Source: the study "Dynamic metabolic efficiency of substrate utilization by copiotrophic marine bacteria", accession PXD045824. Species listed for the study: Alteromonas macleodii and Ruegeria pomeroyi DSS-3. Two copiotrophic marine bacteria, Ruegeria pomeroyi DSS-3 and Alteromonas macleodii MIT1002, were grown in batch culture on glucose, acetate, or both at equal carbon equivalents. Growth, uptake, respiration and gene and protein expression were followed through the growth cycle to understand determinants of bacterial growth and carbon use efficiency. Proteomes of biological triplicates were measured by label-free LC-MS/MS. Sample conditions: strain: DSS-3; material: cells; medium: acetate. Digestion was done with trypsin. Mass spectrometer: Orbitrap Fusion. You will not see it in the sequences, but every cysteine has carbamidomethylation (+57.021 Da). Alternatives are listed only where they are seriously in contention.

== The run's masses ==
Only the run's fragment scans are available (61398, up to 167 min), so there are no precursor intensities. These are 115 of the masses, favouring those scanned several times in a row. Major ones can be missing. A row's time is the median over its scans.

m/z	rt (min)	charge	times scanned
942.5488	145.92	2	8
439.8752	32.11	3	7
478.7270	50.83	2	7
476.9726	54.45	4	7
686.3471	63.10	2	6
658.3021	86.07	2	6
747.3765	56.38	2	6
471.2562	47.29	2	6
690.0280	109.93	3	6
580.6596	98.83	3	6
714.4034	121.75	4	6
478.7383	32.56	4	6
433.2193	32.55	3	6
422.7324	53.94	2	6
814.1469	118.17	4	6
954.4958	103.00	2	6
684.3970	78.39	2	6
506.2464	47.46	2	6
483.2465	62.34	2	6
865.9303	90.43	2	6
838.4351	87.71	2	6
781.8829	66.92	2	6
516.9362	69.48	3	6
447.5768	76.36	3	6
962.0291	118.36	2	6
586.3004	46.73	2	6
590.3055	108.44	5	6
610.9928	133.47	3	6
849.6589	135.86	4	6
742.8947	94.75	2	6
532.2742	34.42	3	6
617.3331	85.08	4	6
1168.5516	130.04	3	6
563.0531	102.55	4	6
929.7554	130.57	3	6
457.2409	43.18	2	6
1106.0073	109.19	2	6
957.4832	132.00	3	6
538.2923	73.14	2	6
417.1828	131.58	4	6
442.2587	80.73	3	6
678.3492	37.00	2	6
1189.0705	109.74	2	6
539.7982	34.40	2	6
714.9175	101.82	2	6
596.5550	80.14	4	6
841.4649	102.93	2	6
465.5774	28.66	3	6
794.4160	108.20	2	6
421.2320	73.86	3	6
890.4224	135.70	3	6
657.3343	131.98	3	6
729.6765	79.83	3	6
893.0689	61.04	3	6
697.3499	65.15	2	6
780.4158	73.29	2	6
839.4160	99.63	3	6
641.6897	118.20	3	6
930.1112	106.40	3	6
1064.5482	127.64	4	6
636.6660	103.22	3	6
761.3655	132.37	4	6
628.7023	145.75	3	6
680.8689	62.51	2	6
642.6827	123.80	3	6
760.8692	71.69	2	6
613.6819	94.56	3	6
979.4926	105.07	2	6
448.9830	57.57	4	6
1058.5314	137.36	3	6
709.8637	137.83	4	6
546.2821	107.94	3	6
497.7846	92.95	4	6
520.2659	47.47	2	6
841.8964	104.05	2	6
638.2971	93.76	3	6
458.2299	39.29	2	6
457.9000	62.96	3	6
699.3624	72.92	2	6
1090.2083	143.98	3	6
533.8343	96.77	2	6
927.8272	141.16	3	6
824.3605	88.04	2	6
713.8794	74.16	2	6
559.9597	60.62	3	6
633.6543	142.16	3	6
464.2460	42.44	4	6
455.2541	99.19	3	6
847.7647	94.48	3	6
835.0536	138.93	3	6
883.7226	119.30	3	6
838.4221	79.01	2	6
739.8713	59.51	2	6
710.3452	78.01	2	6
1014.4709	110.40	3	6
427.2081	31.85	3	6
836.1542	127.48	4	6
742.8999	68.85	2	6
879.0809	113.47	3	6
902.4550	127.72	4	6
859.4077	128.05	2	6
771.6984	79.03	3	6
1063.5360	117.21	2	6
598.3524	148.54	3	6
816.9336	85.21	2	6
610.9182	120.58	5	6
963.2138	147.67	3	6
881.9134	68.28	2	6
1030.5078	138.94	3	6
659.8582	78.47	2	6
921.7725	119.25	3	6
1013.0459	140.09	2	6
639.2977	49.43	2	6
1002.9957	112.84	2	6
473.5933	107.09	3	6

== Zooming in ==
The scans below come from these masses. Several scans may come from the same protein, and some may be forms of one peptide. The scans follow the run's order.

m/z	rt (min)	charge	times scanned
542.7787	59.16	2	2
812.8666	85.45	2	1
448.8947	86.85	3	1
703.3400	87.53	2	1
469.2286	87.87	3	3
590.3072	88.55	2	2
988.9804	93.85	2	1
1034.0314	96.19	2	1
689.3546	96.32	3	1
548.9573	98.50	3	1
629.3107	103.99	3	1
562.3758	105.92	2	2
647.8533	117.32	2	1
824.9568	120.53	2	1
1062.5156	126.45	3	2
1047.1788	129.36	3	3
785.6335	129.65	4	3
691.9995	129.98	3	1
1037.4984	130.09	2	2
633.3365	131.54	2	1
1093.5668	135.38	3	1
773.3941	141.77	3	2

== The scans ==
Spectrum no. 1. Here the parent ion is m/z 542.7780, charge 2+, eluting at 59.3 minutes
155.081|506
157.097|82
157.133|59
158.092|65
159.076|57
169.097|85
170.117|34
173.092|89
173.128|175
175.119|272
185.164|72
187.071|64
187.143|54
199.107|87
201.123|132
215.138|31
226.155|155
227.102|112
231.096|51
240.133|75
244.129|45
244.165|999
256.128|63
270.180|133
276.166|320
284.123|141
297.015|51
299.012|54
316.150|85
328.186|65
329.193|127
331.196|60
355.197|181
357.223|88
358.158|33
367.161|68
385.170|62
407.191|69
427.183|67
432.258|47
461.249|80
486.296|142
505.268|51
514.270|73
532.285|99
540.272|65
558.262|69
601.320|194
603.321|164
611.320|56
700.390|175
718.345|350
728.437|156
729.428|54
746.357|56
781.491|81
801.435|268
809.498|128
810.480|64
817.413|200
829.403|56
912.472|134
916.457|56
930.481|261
Fragment annotation: 244.165 is y2, 155.081 is b2, 801.435 is y7, 930.481 is y8, 601.320 is y5, 355.197 is y3-H2O, 173.128 is TV-CO internal, 700.390 is y6, 226.155 is y2-H2O, 486.296 is y4, 284.123 is b3, 912.472 is y8-H2O, 201.123 is TV internal, 227.102 is PE internal, 199.107 is PE-CO internal, 316.150 is TVD internal, 514.270 is y9^2, 367.161 is b4-H2O, 328.186 is VDL internal, 256.128 is a3, 385.170 is b4, 505.268 is y9-H2O^2, 231.096 is ET internal, 358.158 is DLE internal
Possible sequences: {"GPETVDLEPK": "99%"}
Protein: Glutathione-dependent peroxiredoxin (SPO3736, Q5LM28)

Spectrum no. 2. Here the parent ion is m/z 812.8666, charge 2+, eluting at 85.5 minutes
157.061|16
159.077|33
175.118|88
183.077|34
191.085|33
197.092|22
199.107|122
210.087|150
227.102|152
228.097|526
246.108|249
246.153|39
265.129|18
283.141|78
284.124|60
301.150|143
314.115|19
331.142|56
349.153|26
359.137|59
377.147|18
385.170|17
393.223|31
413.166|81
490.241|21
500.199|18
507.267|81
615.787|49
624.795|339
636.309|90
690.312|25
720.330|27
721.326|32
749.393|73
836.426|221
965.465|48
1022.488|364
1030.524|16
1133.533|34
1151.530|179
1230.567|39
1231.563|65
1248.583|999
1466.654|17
Fragment annotation: 1248.583 is y11, 228.097 is b3-H2O, 1022.488 is y9, 624.795 is y11^2, 246.108 is b3, 836.426 is y7, 1151.530 is y10, 227.102 is PE internal, 199.107 is PE-CO internal, 636.309 is y5, 175.118 is y1, 413.166 is PEGE internal, 507.267 is y4, 749.393 is y6, 1231.563 is y11-NH3, 284.124 is PEG internal, 359.137 is b4-H2O, 615.787 is y11-H2O^2, 965.465 is y8, 1230.567 is y11-H2O, 246.153 is y2, 159.077 is b2, 393.223 is y3, 349.153 is a4, 690.312 is y12^2, 490.241 is y4-NH3, 377.147 is b4, 500.199 is PEGES internal, 1466.654 is y13
Possible sequences: {"ASSMPEGESLENFAR": "99%"}
Protein: Precorrin-4 C11-methyltransferase (cobM, Q5LPH7)

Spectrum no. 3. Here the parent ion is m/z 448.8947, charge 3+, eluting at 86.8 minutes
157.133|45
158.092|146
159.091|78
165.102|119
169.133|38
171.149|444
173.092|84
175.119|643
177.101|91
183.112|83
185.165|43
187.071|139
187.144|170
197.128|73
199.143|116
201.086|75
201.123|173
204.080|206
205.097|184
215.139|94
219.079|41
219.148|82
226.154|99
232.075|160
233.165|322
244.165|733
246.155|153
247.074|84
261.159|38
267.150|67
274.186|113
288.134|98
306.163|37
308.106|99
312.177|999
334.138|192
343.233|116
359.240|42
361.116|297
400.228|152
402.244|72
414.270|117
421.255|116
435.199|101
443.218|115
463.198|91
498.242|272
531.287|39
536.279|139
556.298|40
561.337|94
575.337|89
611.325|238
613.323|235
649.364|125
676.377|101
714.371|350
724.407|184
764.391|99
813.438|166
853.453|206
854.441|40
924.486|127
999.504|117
Fragment annotation: 312.177 is y2, 175.119 is y1, 233.165 is a2, 361.116 is CAE internal, 498.242 is y4, 611.325 is y5, 853.453 is y7, 205.097 is y3-H2O^2, 724.407 is y6, 158.092 is y1-NH3, 924.486 is y8, 443.218 is precursor-NH3^3, 261.159 is b2, 306.163 is y5^2
Possible sequences: {"LFCAELLADHR": "99%"}
Protein: GTP cyclohydrolase FolE2 (folE2, Q5LTR1)
Looks chimeric with: VVFGEVTGIHMR (3+, m/z 448.91): 199.143 is b2, 556.298 is y4, 613.323 is y5, 714.371 is y6, 813.438 is y7, 999.504 is y9

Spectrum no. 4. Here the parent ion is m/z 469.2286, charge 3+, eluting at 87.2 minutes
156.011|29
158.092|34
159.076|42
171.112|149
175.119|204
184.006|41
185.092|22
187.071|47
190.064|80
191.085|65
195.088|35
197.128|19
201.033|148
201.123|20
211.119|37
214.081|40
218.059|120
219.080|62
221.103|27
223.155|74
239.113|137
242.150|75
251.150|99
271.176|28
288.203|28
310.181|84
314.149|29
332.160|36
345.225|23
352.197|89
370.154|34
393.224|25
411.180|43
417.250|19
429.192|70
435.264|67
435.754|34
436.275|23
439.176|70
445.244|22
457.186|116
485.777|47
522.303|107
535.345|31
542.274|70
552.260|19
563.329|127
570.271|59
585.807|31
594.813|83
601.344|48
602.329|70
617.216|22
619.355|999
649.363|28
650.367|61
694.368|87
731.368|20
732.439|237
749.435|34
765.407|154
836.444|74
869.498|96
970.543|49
Fragment annotation: 619.355 is y5, 732.439 is y6, 175.119 is y1, 239.113 is TH internal, 218.059 is b2, 457.186 is SMTH internal, 522.303 is y4, 251.150 is HL internal, 869.498 is y7, 352.197 is THL internal, 310.181 is y5^2, 594.813 is y10^2, 190.064 is a2, 223.155 is HL-CO internal, 602.329 is y5-NH3, 191.085 is SM-CO internal, 219.080 is SM internal, 970.543 is y8, 601.344 is y5-H2O, 485.777 is y8^2, 211.119 is TH-CO internal, 332.160 is PSF internal, 370.154 is MTH internal, 158.092 is y1-NH3, 585.807 is y10-H2O^2, 314.149 is PSF-H2O internal, 271.176 is y2-NH3, 288.203 is y2, 221.103 is TH-H2O internal, 445.244 is LPSF internal, 185.092 is PS internal
Possible sequences: {"GCSMTHLPSFIR": "99%"}
Protein: Glutathione-dependent peroxiredoxin (SPO3736, Q5LM28)
Looks chimeric with: VAAMGLFAR (2+, m/z 468.26): 171.112 is b2, 242.150 is b3, 393.224 is y3, 563.329 is y5, 694.368 is y6, 765.407 is y7, 836.444 is y8

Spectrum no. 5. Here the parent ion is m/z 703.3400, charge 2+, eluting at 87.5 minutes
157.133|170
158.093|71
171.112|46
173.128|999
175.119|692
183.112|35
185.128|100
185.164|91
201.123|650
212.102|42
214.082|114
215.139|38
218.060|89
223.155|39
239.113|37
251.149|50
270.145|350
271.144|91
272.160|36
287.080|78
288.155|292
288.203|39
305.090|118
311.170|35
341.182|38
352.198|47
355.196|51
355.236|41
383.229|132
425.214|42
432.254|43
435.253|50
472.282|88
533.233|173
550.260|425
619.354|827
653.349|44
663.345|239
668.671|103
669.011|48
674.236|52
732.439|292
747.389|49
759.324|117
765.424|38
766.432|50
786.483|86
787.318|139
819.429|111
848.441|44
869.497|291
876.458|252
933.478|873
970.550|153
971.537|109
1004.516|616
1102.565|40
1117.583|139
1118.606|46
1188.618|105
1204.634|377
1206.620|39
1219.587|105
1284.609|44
Same neutral mass as scan 4, in a different charge state and at about the same time. Shared peaks include that scan's b2, y1, y2, y5, y6, y7 and y8.
Fragment annotation: 619.354 is y5, 175.119 is y1, 732.439 is y6, 869.497 is y7, 970.550 is y8, 787.318 is b7, 305.090 is b3, 759.324 is a7, 1188.618 is y10, 218.060 is b2, 287.080 is b3-H2O, 158.093 is y1-NH3, 674.236 is b6, 435.253 is y7^2, 352.198 is THL internal, 288.203 is y2
Possible sequences: {"GCSMTHLPSFIR": "99%"}
Protein: Glutathione-dependent peroxiredoxin (SPO3736, Q5LM28)

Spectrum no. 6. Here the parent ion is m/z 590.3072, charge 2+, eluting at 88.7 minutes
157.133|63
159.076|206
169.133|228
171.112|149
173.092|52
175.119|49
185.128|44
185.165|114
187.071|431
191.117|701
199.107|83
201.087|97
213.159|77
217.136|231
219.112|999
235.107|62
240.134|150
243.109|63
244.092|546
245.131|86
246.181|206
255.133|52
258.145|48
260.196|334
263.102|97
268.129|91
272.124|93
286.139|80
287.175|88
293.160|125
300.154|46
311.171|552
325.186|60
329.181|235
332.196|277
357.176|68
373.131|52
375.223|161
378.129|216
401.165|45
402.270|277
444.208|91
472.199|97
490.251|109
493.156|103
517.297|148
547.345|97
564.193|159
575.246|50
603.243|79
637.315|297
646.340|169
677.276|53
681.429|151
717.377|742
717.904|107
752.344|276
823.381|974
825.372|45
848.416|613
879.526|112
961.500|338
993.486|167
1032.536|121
Fragment annotation: 219.112 is b2, 717.377 is y7, 191.117 is a2, 848.416 is y8, 961.500 is y9, 332.196 is b3, 402.270 is y4, 246.181 is y2, 646.340 is y6, 517.297 is y5, 1032.536 is y10, 272.124 is DGV internal, 373.131 is AEDG internal, 401.165 is EDGV internal
Possible sequences: {"FALMAEDGVVK": "99%"}
Protein: Glutathione-dependent peroxiredoxin (SPO3736, Q5LM28)
Looks chimeric with: ADGIADFDDLK (2+, m/z 590.28): 187.071 is b2, 244.092 is b3, 260.196 is y2, 357.176 is b4, 375.223 is y3, 490.251 is y4, 637.315 is y5, 752.344 is y6, 823.381 is y7, 993.486 is y9

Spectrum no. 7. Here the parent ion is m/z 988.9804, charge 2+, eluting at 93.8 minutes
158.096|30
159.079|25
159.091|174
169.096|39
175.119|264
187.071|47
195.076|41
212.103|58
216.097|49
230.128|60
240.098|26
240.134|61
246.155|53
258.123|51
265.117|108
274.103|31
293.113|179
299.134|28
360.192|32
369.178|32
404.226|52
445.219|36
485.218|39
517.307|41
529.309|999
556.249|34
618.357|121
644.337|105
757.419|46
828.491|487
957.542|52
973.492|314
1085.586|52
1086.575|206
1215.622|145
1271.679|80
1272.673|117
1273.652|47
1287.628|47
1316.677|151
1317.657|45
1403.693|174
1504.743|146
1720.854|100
Fragment annotation: 529.309 is y5, 973.492 is y9, 175.119 is y1, 1086.575 is y10, 1403.693 is y13, 159.091 is W immonium, 1316.677 is y12, 1504.743 is y14, 1215.622 is y11, 644.337 is y6, 230.128 is a2, 246.155 is y2, 258.123 is b2, 216.097 is ASG internal, 757.419 is y7, 556.249 is b6-H2O
Possible sequences: {"WASGATSTEISELDPSVAR": "99%"}
Protein: GTP cyclohydrolase FolE2 (folE2, Q5LTR1)

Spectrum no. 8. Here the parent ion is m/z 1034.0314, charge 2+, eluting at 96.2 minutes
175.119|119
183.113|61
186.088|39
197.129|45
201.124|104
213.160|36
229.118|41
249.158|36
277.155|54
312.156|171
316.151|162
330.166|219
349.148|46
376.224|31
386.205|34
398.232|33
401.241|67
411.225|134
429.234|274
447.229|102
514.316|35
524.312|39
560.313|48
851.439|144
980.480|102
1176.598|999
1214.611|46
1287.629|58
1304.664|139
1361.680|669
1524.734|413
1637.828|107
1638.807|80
Fragment annotation: 1176.598 is y11, 1361.680 is y13, 1524.734 is y14, 429.234 is b4, 330.166 is b3, 312.156 is b3-H2O, 316.151 is SEV internal, 851.439 is y8, 1304.664 is y12, 411.225 is b4-H2O, 175.119 is y1, 1637.828 is y15, 201.124 is b2, 447.229 is y5, 980.480 is y9, 401.241 is a4, 183.113 is b2-H2O, 1287.629 is y12-NH3, 277.155 is LY internal, 560.313 is y6, 349.148 is YGQ internal, 197.129 is PV internal, 229.118 is EV internal, 524.312 is b5-H2O, 186.088 is GQ internal, 213.160 is VL internal, 249.158 is LY-CO internal, 376.224 is VLY internal
Possible sequences: {"LSEVLYGQPVEYQLGGSAR selected as M+1": "99%"}
Protein: Surface lipoprotein assembly modifier C-terminal domain-containing protein (SPO1271, Q5LTY9)

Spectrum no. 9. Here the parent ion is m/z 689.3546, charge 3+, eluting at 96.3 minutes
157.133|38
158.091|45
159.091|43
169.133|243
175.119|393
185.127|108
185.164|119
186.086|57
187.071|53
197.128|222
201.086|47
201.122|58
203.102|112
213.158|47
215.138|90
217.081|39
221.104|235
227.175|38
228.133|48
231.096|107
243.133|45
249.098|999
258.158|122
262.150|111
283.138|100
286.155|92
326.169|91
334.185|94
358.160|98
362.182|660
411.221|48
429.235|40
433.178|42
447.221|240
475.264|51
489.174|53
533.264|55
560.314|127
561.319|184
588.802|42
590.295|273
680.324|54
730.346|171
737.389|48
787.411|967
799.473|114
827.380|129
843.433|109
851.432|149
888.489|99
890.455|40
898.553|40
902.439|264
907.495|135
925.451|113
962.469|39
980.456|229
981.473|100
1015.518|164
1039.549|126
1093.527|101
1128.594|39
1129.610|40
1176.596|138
Fragment annotation: 175.119 is y1, 851.432 is y8, 1176.596 is y11, 560.314 is y6, 201.122 is b2, 411.221 is b4-H2O, 158.091 is y1-NH3, 588.802 is y11^2, 890.455 is b8, 429.235 is b4, 962.469 is y9-H2O
Possible sequences: {"LSEVLYGQPVEYQLGGSAR": "90%"}
Protein: Surface lipoprotein assembly modifier C-terminal domain-containing protein (SPO1271, Q5LTY9)

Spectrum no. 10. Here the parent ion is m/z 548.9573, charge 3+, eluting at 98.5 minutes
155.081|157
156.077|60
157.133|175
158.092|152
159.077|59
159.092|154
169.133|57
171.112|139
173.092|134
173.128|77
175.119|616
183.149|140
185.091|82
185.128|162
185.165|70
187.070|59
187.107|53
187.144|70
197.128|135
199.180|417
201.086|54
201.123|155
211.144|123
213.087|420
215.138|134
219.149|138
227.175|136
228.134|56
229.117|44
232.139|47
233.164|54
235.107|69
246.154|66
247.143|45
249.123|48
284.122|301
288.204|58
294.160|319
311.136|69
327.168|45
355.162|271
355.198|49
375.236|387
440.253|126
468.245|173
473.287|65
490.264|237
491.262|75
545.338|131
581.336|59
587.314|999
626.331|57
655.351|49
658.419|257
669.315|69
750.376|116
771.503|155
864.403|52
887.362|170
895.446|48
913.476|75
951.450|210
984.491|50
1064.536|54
Fragment annotation: 587.314 is y5, 175.119 is y1, 199.180 is a2, 375.236 is y3, 294.160 is y5^2, 284.122 is PDA internal, 355.162 is PDAA internal, 490.264 is y4, 951.450 is y8, 468.245 is PDAAL internal, 158.092 is y1-NH3, 227.175 is b2, 750.376 is y6, 581.336 is b6, 1064.536 is y9
Possible sequences: {"LLPDAALSNYPDLSR": "98%"}
Protein: GTP cyclohydrolase FolE2 (folE2, Q5LTR1)

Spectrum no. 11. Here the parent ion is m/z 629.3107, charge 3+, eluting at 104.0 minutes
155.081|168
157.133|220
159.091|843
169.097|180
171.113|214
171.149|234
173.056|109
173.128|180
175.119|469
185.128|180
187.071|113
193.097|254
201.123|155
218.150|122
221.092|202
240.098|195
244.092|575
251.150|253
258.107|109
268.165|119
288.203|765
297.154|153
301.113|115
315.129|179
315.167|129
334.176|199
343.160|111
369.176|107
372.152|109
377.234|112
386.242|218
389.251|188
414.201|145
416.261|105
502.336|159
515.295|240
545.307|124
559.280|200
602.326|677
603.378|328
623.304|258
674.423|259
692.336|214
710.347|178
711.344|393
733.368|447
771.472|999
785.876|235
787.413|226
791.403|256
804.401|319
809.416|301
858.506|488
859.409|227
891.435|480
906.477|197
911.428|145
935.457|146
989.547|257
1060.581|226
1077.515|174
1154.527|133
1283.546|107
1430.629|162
Fragment annotation: 159.091 is W immonium, 288.203 is y2, 602.326 is y5, 891.435 is y8, 175.119 is y1, 733.368 is y6, 804.401 is y7, 809.416 is b8, 791.403 is b8-H2O, 251.150 is b2, 692.336 is b7-H2O, 315.129 is GEQ internal, 710.347 is b7, 1077.515 is y9, 545.307 is y4, 416.261 is y3
Possible sequences: {"LHSGDLSVWSAMGEQIR": "99%"}
Protein: Precorrin-4 C11-methyltransferase (cobM, Q5LPH7)
Looks chimeric with: GDAVAINGEAMSPATILTR (3+, m/z 629.66): 173.056 is b2, 244.092 is b3, 343.160 is b4, 389.251 is y3, 414.201 is b5, 502.336 is y4, 603.378 is y5, 674.423 is y6, 771.472 is y7, 858.506 is y8, 989.547 is y9, 1060.581 is y10

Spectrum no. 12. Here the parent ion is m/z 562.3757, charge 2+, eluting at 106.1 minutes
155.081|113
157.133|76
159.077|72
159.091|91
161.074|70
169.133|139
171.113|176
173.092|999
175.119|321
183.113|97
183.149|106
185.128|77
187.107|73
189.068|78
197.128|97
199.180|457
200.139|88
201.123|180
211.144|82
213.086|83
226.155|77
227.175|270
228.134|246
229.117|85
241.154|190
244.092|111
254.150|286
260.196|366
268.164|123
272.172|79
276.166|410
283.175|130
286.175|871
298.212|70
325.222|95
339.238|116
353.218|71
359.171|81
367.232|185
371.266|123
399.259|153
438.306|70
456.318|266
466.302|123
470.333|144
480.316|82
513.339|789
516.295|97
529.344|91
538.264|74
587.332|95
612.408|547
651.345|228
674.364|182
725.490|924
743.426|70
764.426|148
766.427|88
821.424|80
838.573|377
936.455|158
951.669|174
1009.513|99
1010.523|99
Fragment annotation: 173.092 is b2, 725.490 is y7, 286.175 is b3, 513.339 is y5, 612.408 is y6, 199.180 is LI-CO internal, 838.573 is y8, 260.196 is y2, 254.150 is VGP internal, 227.175 is LI internal, 456.318 is y4, 367.232 is LVGP internal, 399.259 is b4, 169.133 is PV-CO internal, 371.266 is a4, 268.164 is b3-H2O, 155.081 is b2-H2O, 197.128 is PV internal, 185.128 is AL internal, 157.133 is AL-CO internal, 353.218 is VGPV internal, 298.212 is ALI internal, 438.306 is y4-H2O
Possible sequences: {"TALILVGPVLK": "99%"}
Protein: Precorrin-4 C11-methyltransferase (cobM, Q5LPH7)

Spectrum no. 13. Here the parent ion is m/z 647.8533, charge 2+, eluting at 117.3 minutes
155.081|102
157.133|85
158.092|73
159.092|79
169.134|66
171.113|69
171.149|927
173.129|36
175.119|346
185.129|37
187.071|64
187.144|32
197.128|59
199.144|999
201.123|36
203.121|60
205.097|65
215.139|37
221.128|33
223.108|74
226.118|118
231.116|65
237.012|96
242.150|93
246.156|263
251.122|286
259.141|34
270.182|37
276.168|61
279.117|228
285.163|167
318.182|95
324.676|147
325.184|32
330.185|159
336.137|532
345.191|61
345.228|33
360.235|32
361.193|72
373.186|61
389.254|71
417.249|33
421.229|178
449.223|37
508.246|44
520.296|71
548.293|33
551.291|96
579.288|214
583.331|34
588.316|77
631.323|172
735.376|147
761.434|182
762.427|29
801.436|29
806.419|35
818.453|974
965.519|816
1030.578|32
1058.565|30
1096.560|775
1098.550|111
Fragment annotation: 199.144 is b2, 818.453 is y8, 171.149 is a2, 965.519 is y9, 1096.560 is y10, 336.137 is MFG internal, 175.119 is y1, 251.122 is MF-CO internal, 279.117 is MF internal, 761.434 is y7, 631.323 is y6-NH3, 330.185 is b3, 324.676 is y6^2, 226.118 is PGA internal, 155.081 is PG internal, 551.291 is y5, 318.182 is FGL internal, 158.092 is y1-NH3, 171.113 is GL internal, 231.116 is VM internal, 205.097 is FG internal, 373.186 is PGAF internal, 276.168 is y2, 203.121 is VM-CO internal, 449.223 is MFGL internal, 259.141 is y2-NH3, 801.436 is b8
Possible sequences: {"VVMFGLPGAFTR": "99%"}
Protein: Glutathione-dependent peroxiredoxin (SPO3736, Q5LM28)

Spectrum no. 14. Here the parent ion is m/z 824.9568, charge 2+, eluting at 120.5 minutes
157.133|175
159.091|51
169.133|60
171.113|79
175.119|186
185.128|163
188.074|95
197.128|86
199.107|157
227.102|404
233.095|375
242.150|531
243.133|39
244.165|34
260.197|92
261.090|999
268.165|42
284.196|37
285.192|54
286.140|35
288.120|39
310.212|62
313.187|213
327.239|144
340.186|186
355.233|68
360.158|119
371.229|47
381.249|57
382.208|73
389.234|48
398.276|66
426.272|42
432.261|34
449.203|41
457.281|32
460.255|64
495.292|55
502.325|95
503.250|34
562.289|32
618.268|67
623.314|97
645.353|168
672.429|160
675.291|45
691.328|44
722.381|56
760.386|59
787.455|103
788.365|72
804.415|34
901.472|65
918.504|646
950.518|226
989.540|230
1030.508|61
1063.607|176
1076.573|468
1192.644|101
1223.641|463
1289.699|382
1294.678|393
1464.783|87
Fragment annotation: 918.504 is y8, 242.150 is b3, 1076.573 is y10, 1223.641 is y11, 1294.678 is y12, 989.540 is y9, 175.119 is y1, 157.133 is a2, 185.128 is b2, 327.239 is a4, 623.314 is y5, 1464.783 is y14, 355.233 is b4, 398.276 is a5, 901.472 is y8-NH3, 722.381 is y6, 268.165 is APV internal, 426.272 is b5, 449.203 is GLYD internal, 284.196 is IGL internal
Possible sequences: {"AIGLAFSAPVVGLYDR": "99%"}
Protein: Glutathione-dependent peroxiredoxin (SPO3736, Q5LM28)
Looks chimeric with: MEVPEIYDGIIEIK (2+, m/z 824.92): 260.197 is y2, 261.090 is b2, 360.158 is b3, 502.325 is y4, 672.429 is y6, 787.455 is y7, 950.518 is y8, 1063.607 is y9, 1192.644 is y10, 1289.699 is y11

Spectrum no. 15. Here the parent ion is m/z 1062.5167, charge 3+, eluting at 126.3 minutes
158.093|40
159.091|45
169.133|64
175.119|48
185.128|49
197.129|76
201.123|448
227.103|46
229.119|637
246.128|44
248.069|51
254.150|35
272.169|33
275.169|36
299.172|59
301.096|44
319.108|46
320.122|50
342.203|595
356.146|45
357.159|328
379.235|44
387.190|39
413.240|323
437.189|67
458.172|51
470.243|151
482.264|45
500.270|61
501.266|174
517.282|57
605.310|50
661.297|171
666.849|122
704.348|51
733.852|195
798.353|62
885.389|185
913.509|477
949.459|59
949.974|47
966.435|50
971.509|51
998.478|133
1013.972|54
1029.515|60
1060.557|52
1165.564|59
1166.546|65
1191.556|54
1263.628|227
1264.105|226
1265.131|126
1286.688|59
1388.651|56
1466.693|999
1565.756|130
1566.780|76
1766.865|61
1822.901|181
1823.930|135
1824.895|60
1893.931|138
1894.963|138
Fragment annotation: 1466.693 is y13, 229.119 is b2, 342.203 is b3, 201.123 is a2, 357.159 is CPV internal, 413.240 is b4, 1263.628 is y23^2, 733.852 is y13^2, 885.389 is y8, 1822.901 is y17, 501.266 is y5, 661.297 is y6, 470.243 is PVCL internal, 1893.931 is y18, 998.478 is y9, 1565.756 is y14, 197.129 is PV internal, 169.133 is PV-CO internal, 798.353 is y7, 500.270 is b5, 1165.564 is y21^2, 704.348 is PVCLYA internal, 248.069 is SC internal, 185.128 is IA internal, 319.108 is ASC internal, 227.103 is PE internal, 482.264 is b5-H2O, 356.146 is PEE internal, 301.096 is ASC-H2O internal, 387.190 is y4-NH3, 275.169 is y3
Possible sequences: {"DIIASCPVCLYAGSLVPEEILSHCPEGAK": "99%"}
Protein: Precorrin-4 C11-methyltransferase (cobM, Q5LPH7)

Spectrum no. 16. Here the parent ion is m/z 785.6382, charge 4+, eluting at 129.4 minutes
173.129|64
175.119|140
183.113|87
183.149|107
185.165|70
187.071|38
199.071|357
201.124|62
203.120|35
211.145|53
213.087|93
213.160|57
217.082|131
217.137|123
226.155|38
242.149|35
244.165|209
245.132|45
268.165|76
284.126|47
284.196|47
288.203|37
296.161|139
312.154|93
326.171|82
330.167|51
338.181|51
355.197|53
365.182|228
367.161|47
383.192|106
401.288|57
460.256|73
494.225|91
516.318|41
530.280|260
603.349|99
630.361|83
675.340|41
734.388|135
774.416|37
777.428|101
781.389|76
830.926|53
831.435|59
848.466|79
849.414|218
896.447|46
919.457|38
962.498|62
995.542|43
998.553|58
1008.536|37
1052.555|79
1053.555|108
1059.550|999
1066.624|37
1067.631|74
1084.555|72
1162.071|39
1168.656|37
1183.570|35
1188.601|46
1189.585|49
Fragment annotation: 244.165 is y2, 217.137 is a2, 781.389 is y14^2, 1084.555 is y10, 831.435 is y15^2 13C, 830.926 is y15^2, 355.197 is y3-H2O, 896.447 is y16^2, 245.132 is b2, 1162.071 is y21^2, 226.155 is y2-H2O, 1183.570 is b12-H2O
Possible sequences: {"MISVGDTLPDATFMVFSDKGPETVDLEPK": "90%"}
Protein: Glutathione-dependent peroxiredoxin (SPO3736, Q5LM28)
Looks chimeric with: VIAAGGIDPDVYQGFAFGIGIDR (3+, m/z 784.40): 175.119 is y1, 213.160 is b2, 284.196 is b3, 460.256 is y4, 630.361 is y6, 777.428 is y7, 848.466 is y8, 1008.536 is b11, 1052.555 is y10

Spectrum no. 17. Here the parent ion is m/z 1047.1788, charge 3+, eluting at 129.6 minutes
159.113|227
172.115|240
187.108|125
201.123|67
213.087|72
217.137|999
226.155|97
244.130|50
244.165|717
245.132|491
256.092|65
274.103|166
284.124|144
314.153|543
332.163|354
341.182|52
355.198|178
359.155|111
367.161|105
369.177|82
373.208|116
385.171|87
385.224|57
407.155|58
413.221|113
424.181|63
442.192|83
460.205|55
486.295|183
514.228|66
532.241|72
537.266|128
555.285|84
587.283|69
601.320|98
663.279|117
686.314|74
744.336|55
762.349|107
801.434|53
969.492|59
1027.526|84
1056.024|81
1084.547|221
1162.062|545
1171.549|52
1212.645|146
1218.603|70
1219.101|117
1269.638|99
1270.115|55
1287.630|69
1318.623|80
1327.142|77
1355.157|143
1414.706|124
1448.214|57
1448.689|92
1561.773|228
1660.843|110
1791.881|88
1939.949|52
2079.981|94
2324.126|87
The same neutral mass as scan 16, at another charge and at about the same time. The peaks in common include scan 16's b2, y2, y10 and y21^2.
Fragment annotation: 217.137 is a2, 244.165 is y2, 1162.062 is y21^2, 314.153 is b3-H2O, 245.132 is b2, 332.163 is b3, 1561.773 is y14, 1084.547 is y10, 486.295 is y4, 355.198 is y3-H2O, 274.103 is GDT internal, 1212.645 is y11, 284.124 is PDA internal, 1355.157 is y25^2, 187.108 is y3^2, 1414.706 is y13, 663.279 is PDATFM internal, 1219.101 is y22^2 13C, 373.208 is y3, 413.221 is b4-H2O, 359.155 is SVGD internal, 1660.843 is y15, 601.320 is y5, 226.155 is y2-H2O, 1448.689 is b27^2, 1791.881 is y16, 385.171 is PDAT internal, 1027.526 is y9, 1056.024 is y19^2, 1318.623 is b25-H2O^2, 686.314 is b7-H2O, 532.241 is PDATF internal, 213.087 is PD internal, 1218.603 is y22^2, 201.123 is IS internal, 256.092 is GDT-H2O internal, 1448.214 is y27^2, 1270.115 is b24^2, 801.434 is y7, 244.130 is DK internal
Possible sequences: {"MISVGDTLPDATFMVFSDKGPETVDLEPK": "99%"}
Protein: Glutathione-dependent peroxiredoxin (SPO3736, Q5LM28)

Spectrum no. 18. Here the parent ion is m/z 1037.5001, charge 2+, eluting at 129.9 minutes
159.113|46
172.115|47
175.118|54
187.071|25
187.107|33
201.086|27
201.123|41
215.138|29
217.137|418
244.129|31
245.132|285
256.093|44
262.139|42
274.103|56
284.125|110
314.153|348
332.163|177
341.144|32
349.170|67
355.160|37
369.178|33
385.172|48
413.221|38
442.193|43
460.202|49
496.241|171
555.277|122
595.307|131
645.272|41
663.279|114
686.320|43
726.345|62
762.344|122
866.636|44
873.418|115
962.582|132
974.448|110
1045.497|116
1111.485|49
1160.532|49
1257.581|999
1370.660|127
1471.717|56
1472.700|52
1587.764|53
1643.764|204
Compared with scan 17, the neutral mass is about 1065.53 Da lighter. Shared peaks include that scan's b2 and b3. Shifted by that mass: that scan's y13 to 349.170 (y3 here), y14 to 496.241 (y4 here), y15 to 595.307 (y5 here), y16 to 726.345 (y6 here).
Fragment annotation: 1257.581 is y11, 217.137 is a2, 314.153 is b3-H2O, 245.132 is b2, 1643.764 is y15, 332.163 is b3, 496.241 is y4, 595.307 is y5, 1370.660 is y12, 1045.497 is y9, 873.418 is y7, 663.279 is PDATFM internal, 284.125 is PDA internal, 974.448 is y8, 349.170 is y3, 726.345 is y6, 274.103 is GDT internal, 1471.717 is y13, 1160.532 is y10, 385.172 is PDAT internal, 159.113 is SV-CO internal, 256.093 is GDT-H2O internal, 686.320 is b7-H2O, 262.139 is y2, 201.123 is IS internal, 413.221 is b4-H2O, 187.107 is SV internal, 244.129 is y2-H2O, 215.138 is TL internal, 187.071 is DA internal
Possible sequences: {"MISVGDTLPDATFMVFSDK": "99%"}
Protein: Glutathione-dependent peroxiredoxin (SPO3736, Q5LM28)

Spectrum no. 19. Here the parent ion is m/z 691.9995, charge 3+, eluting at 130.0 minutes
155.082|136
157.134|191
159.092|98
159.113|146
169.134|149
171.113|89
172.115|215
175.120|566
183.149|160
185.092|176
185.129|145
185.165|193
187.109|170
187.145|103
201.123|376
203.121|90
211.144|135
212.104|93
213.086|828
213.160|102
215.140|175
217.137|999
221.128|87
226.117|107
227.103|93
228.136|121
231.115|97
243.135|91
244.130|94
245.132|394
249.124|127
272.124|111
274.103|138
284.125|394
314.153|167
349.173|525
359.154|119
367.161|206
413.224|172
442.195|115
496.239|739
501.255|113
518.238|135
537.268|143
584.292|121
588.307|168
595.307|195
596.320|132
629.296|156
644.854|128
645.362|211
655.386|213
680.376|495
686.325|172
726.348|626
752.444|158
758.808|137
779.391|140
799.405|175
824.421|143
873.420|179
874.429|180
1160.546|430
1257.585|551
Same neutral mass as scan 18, at another charge and at about the same time. Shared peaks include scan 18's b2, y3, y4, y5, y6, y7, y10 and y11.
Fragment annotation: 217.137 is a2, 496.239 is y4, 726.348 is y6, 1257.585 is y11, 349.173 is y3, 1160.546 is y10, 245.132 is b2, 284.125 is PDA internal, 595.307 is y5, 874.429 is y7 13C, 873.420 is y7, 799.405 is b8-H2O, 413.224 is b4-H2O, 686.325 is precursor-NH3^3, 314.153 is b3-H2O, 629.296 is y11^2, 274.103 is GDT internal, 359.154 is SVGD internal, 272.124 is VGD internal, 244.130 is y2-H2O
Possible sequences: {"MISVGDTLPDATFMVFSDK": "90%"}
Protein: Glutathione-dependent peroxiredoxin (SPO3736, Q5LM28)

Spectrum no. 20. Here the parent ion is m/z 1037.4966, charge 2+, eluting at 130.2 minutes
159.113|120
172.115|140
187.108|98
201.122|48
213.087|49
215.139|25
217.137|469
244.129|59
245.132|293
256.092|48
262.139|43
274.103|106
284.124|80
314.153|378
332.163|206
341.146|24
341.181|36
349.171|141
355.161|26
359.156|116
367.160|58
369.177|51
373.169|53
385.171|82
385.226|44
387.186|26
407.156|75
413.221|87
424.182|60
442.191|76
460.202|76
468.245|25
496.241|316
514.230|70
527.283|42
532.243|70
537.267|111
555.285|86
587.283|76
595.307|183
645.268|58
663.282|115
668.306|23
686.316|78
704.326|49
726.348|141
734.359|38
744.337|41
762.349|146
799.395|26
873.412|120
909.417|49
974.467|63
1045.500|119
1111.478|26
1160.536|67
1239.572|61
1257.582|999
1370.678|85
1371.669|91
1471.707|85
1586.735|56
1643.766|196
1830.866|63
Same neutral mass as scan 19, at another charge and at about the same time. Shared peaks include scan 19's b2, y3, y4, y5, y6, y7, y10 and y11.
Fragment annotation: 1257.582 is y11, 217.137 is a2, 314.153 is b3-H2O, 496.241 is y4, 245.132 is b2, 332.163 is b3, 1643.766 is y15, 595.307 is y5, 349.171 is y3, 726.348 is y6, 873.412 is y7, 159.113 is SV-CO internal, 1045.500 is y9, 359.156 is SVGD internal, 663.282 is PDATFM internal, 274.103 is GDT internal, 187.108 is SV internal, 1371.669 is y12 13C, 413.221 is b4-H2O, 1370.678 is y12, 1471.707 is y13, 385.171 is PDAT internal, 284.124 is PDA internal, 686.316 is b7-H2O, 532.243 is PDATF internal, 1160.536 is y10, 974.467 is y8, 1239.572 is y11-H2O, 244.129 is y2-H2O, 1586.735 is y14, 373.169 is VGDT internal, 704.326 is b7, 213.087 is PD internal, 256.092 is GDT-H2O internal, 201.122 is IS internal, 262.139 is y2, 799.395 is b8-H2O, 387.186 is GDTL internal, 215.139 is TL internal
Possible sequences: {"MISVGDTLPDATFMVFSDK": "99%"}
Protein: Glutathione-dependent peroxiredoxin (SPO3736, Q5LM28)

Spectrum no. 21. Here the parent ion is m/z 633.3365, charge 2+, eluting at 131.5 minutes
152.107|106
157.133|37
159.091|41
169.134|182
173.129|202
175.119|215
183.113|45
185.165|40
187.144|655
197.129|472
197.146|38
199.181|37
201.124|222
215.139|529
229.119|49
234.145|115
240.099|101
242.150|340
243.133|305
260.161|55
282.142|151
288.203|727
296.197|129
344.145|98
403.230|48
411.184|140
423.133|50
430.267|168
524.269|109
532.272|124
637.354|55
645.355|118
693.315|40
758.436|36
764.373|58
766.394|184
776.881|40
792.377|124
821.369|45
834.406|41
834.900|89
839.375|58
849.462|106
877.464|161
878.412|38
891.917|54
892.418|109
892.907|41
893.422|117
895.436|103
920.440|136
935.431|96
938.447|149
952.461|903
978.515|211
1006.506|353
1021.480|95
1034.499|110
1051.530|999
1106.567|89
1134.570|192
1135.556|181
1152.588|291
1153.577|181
Fragment annotation: 1051.530 is y9, 952.461 is y8, 187.144 is a2, 215.139 is b2, 197.129 is b2-H2O, 1006.506 is b9, 242.150 is y2-H2O, 243.133 is y2-NH3, 201.124 is TV internal, 978.515 is a9, 173.129 is TV-CO internal, 1134.570 is b10, 766.394 is y6, 1135.556 is y10-NH3, 411.184 is y3, 296.197 is b3-H2O, 1034.499 is y9-NH3, 524.269 is y4, 895.436 is y7, 935.431 is y8-NH3, 1106.567 is a10, 260.161 is y2, 637.354 is y5, 183.113 is TV-H2O internal, 878.412 is y7-NH3
Possible sequences: {"LTVGEELLEQI with a sodium ion in place of a proton (+21.982 Da); the site is not settled": "90%"}
Protein: Glutathione-dependent peroxiredoxin (SPO3736, Q5LM28)

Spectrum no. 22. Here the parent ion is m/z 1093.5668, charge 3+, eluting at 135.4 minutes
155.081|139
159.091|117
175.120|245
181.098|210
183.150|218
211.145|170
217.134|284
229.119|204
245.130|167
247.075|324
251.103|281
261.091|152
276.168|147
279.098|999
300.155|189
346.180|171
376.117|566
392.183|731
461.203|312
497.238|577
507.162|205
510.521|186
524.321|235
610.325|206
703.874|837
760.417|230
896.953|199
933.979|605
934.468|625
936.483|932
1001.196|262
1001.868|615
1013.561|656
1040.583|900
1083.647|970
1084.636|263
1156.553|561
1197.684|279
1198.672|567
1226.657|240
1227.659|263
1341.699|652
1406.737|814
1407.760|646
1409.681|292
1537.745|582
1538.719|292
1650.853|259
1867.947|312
Fragment annotation: 1407.760 is y27^2, 1537.745 is y14, 497.238 is y9^2, 1409.681 is y13, 1650.853 is y15, 175.120 is y1, 276.168 is y2
Possible sequences: {"DSFDVGITAPDKILVGLKDFPGGTHAHDVTR": "60%"}
Protein: Hydroxylamine oxidation protein HaoB (SPOA0200, Q5LL29), if the peptide is right

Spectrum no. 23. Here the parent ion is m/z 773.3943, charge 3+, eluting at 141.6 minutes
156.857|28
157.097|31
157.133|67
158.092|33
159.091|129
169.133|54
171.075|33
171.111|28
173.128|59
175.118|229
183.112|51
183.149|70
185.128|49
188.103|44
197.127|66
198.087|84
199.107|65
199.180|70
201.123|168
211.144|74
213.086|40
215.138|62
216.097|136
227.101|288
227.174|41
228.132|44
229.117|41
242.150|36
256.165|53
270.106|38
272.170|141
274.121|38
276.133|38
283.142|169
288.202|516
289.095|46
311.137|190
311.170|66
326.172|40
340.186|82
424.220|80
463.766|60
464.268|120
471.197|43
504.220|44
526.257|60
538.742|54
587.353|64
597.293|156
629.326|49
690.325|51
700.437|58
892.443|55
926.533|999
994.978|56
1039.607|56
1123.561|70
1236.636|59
Fragment annotation: 926.533 is y8, 288.202 is y2, 227.101 is PE internal, 175.118 is y1, 201.123 is b2, 340.186 is LPE internal, 211.144 is LP internal, 183.149 is LP-CO internal, 199.180 is LL-CO internal, 157.133 is LA-CO internal, 197.127 is TL-H2O internal, 199.107 is PE-CO internal, 587.353 is y5, 215.138 is TL internal, 463.766 is y8^2, 173.128 is a2, 700.437 is y6, 1039.607 is y9, 183.112 is b2-H2O, 185.128 is LA internal, 289.095 is CQ internal, 227.174 is LL internal, 229.117 is DL internal, 274.121 is LC internal, 158.092 is y1-NH3
Possible sequences: {"VTSTDTLCQCLLPEILADLR": "90%"}
Protein: Transcriptional regulator, LysR family (SPO2098, Q5LRM7)

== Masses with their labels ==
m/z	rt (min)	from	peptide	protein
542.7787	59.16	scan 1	GPETVDLEPK	Glutathione-dependent peroxiredoxin (Q5LM28)
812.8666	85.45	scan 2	ASSMPEGESLENFAR	cobM
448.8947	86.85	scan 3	LFCAELLADHR	folE2
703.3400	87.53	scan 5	GCSMTHLPSFIR	Glutathione-dependent peroxiredoxin (Q5LM28)
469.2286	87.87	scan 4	GCSMTHLPSFIR	Glutathione-dependent peroxiredoxin (Q5LM28)
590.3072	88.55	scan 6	FALMAEDGVVK	Glutathione-dependent peroxiredoxin (Q5LM28)
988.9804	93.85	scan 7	WASGATSTEISELDPSVAR	folE2
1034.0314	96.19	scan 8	LSEVLYGQPVEYQLGGSAR selected as M+1	Surface lipoprotein assembly modifier C-terminal domain-containing protein (Q5LTY9)
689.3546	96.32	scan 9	LSEVLYGQPVEYQLGGSAR	Surface lipoprotein assembly modifier C-terminal domain-containing protein (Q5LTY9)
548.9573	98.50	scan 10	LLPDAALSNYPDLSR	folE2
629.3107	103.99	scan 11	LHSGDLSVWSAMGEQIR	cobM
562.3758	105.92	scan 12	TALILVGPVLK	cobM
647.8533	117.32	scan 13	VVMFGLPGAFTR	Glutathione-dependent peroxiredoxin (Q5LM28)
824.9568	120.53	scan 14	AIGLAFSAPVVGLYDR	Glutathione-dependent peroxiredoxin (Q5LM28)
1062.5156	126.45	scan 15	DIIASCPVCLYAGSLVPEEILSHCPEGAK	cobM
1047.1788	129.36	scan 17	MISVGDTLPDATFMVFSDKGPETVDLEPK	Glutathione-dependent peroxiredoxin (Q5LM28)
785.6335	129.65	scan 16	MISVGDTLPDATFMVFSDKGPETVDLEPK	Glutathione-dependent peroxiredoxin (Q5LM28)
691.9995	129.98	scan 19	MISVGDTLPDATFMVFSDK	Glutathione-dependent peroxiredoxin (Q5LM28)
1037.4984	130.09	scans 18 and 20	MISVGDTLPDATFMVFSDK	Glutathione-dependent peroxiredoxin (Q5LM28)
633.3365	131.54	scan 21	LTVGEELLEQI with a sodium ion in place of a proton (+21.982 Da); the site is not settled	Glutathione-dependent peroxiredoxin (Q5LM28)
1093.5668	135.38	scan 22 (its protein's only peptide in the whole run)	DSFDVGITAPDKILVGLKDFPGGTHAHDVTR (uncertain)	Hydroxylamine oxidation protein HaoB (Q5LL29), if the peptide is right (rests on one peptide)
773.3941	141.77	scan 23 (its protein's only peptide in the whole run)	VTSTDTLCQCLLPEILADLR	Transcriptional regulator, LysR family (Q5LRM7) (rests on one peptide)

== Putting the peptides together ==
- Scans 1, 4, 5, 6, 13, 14, 16, 17, 18, 19, 20 and 21: 8 peptides of Glutathione-dependent peroxiredoxin (SPO3736, Q5LM28). These scans cover residues 1-29, 35-58, 109-124, 128-138 and 151-161 of its 161 residues.
- Scans 2, 11, 12 and 15: 4 peptides of Precorrin-4 C11-methyltransferase (cobM, Q5LPH7). These scans cover residues 22-50, 79-95, 142-156 and 219-229 of its 264 residues.
- Scans 3, 7 and 10: 3 peptides of GTP cyclohydrolase FolE2 (folE2, Q5LTR1). These scans cover residues 27-60 and 311-321 of its 367 residues.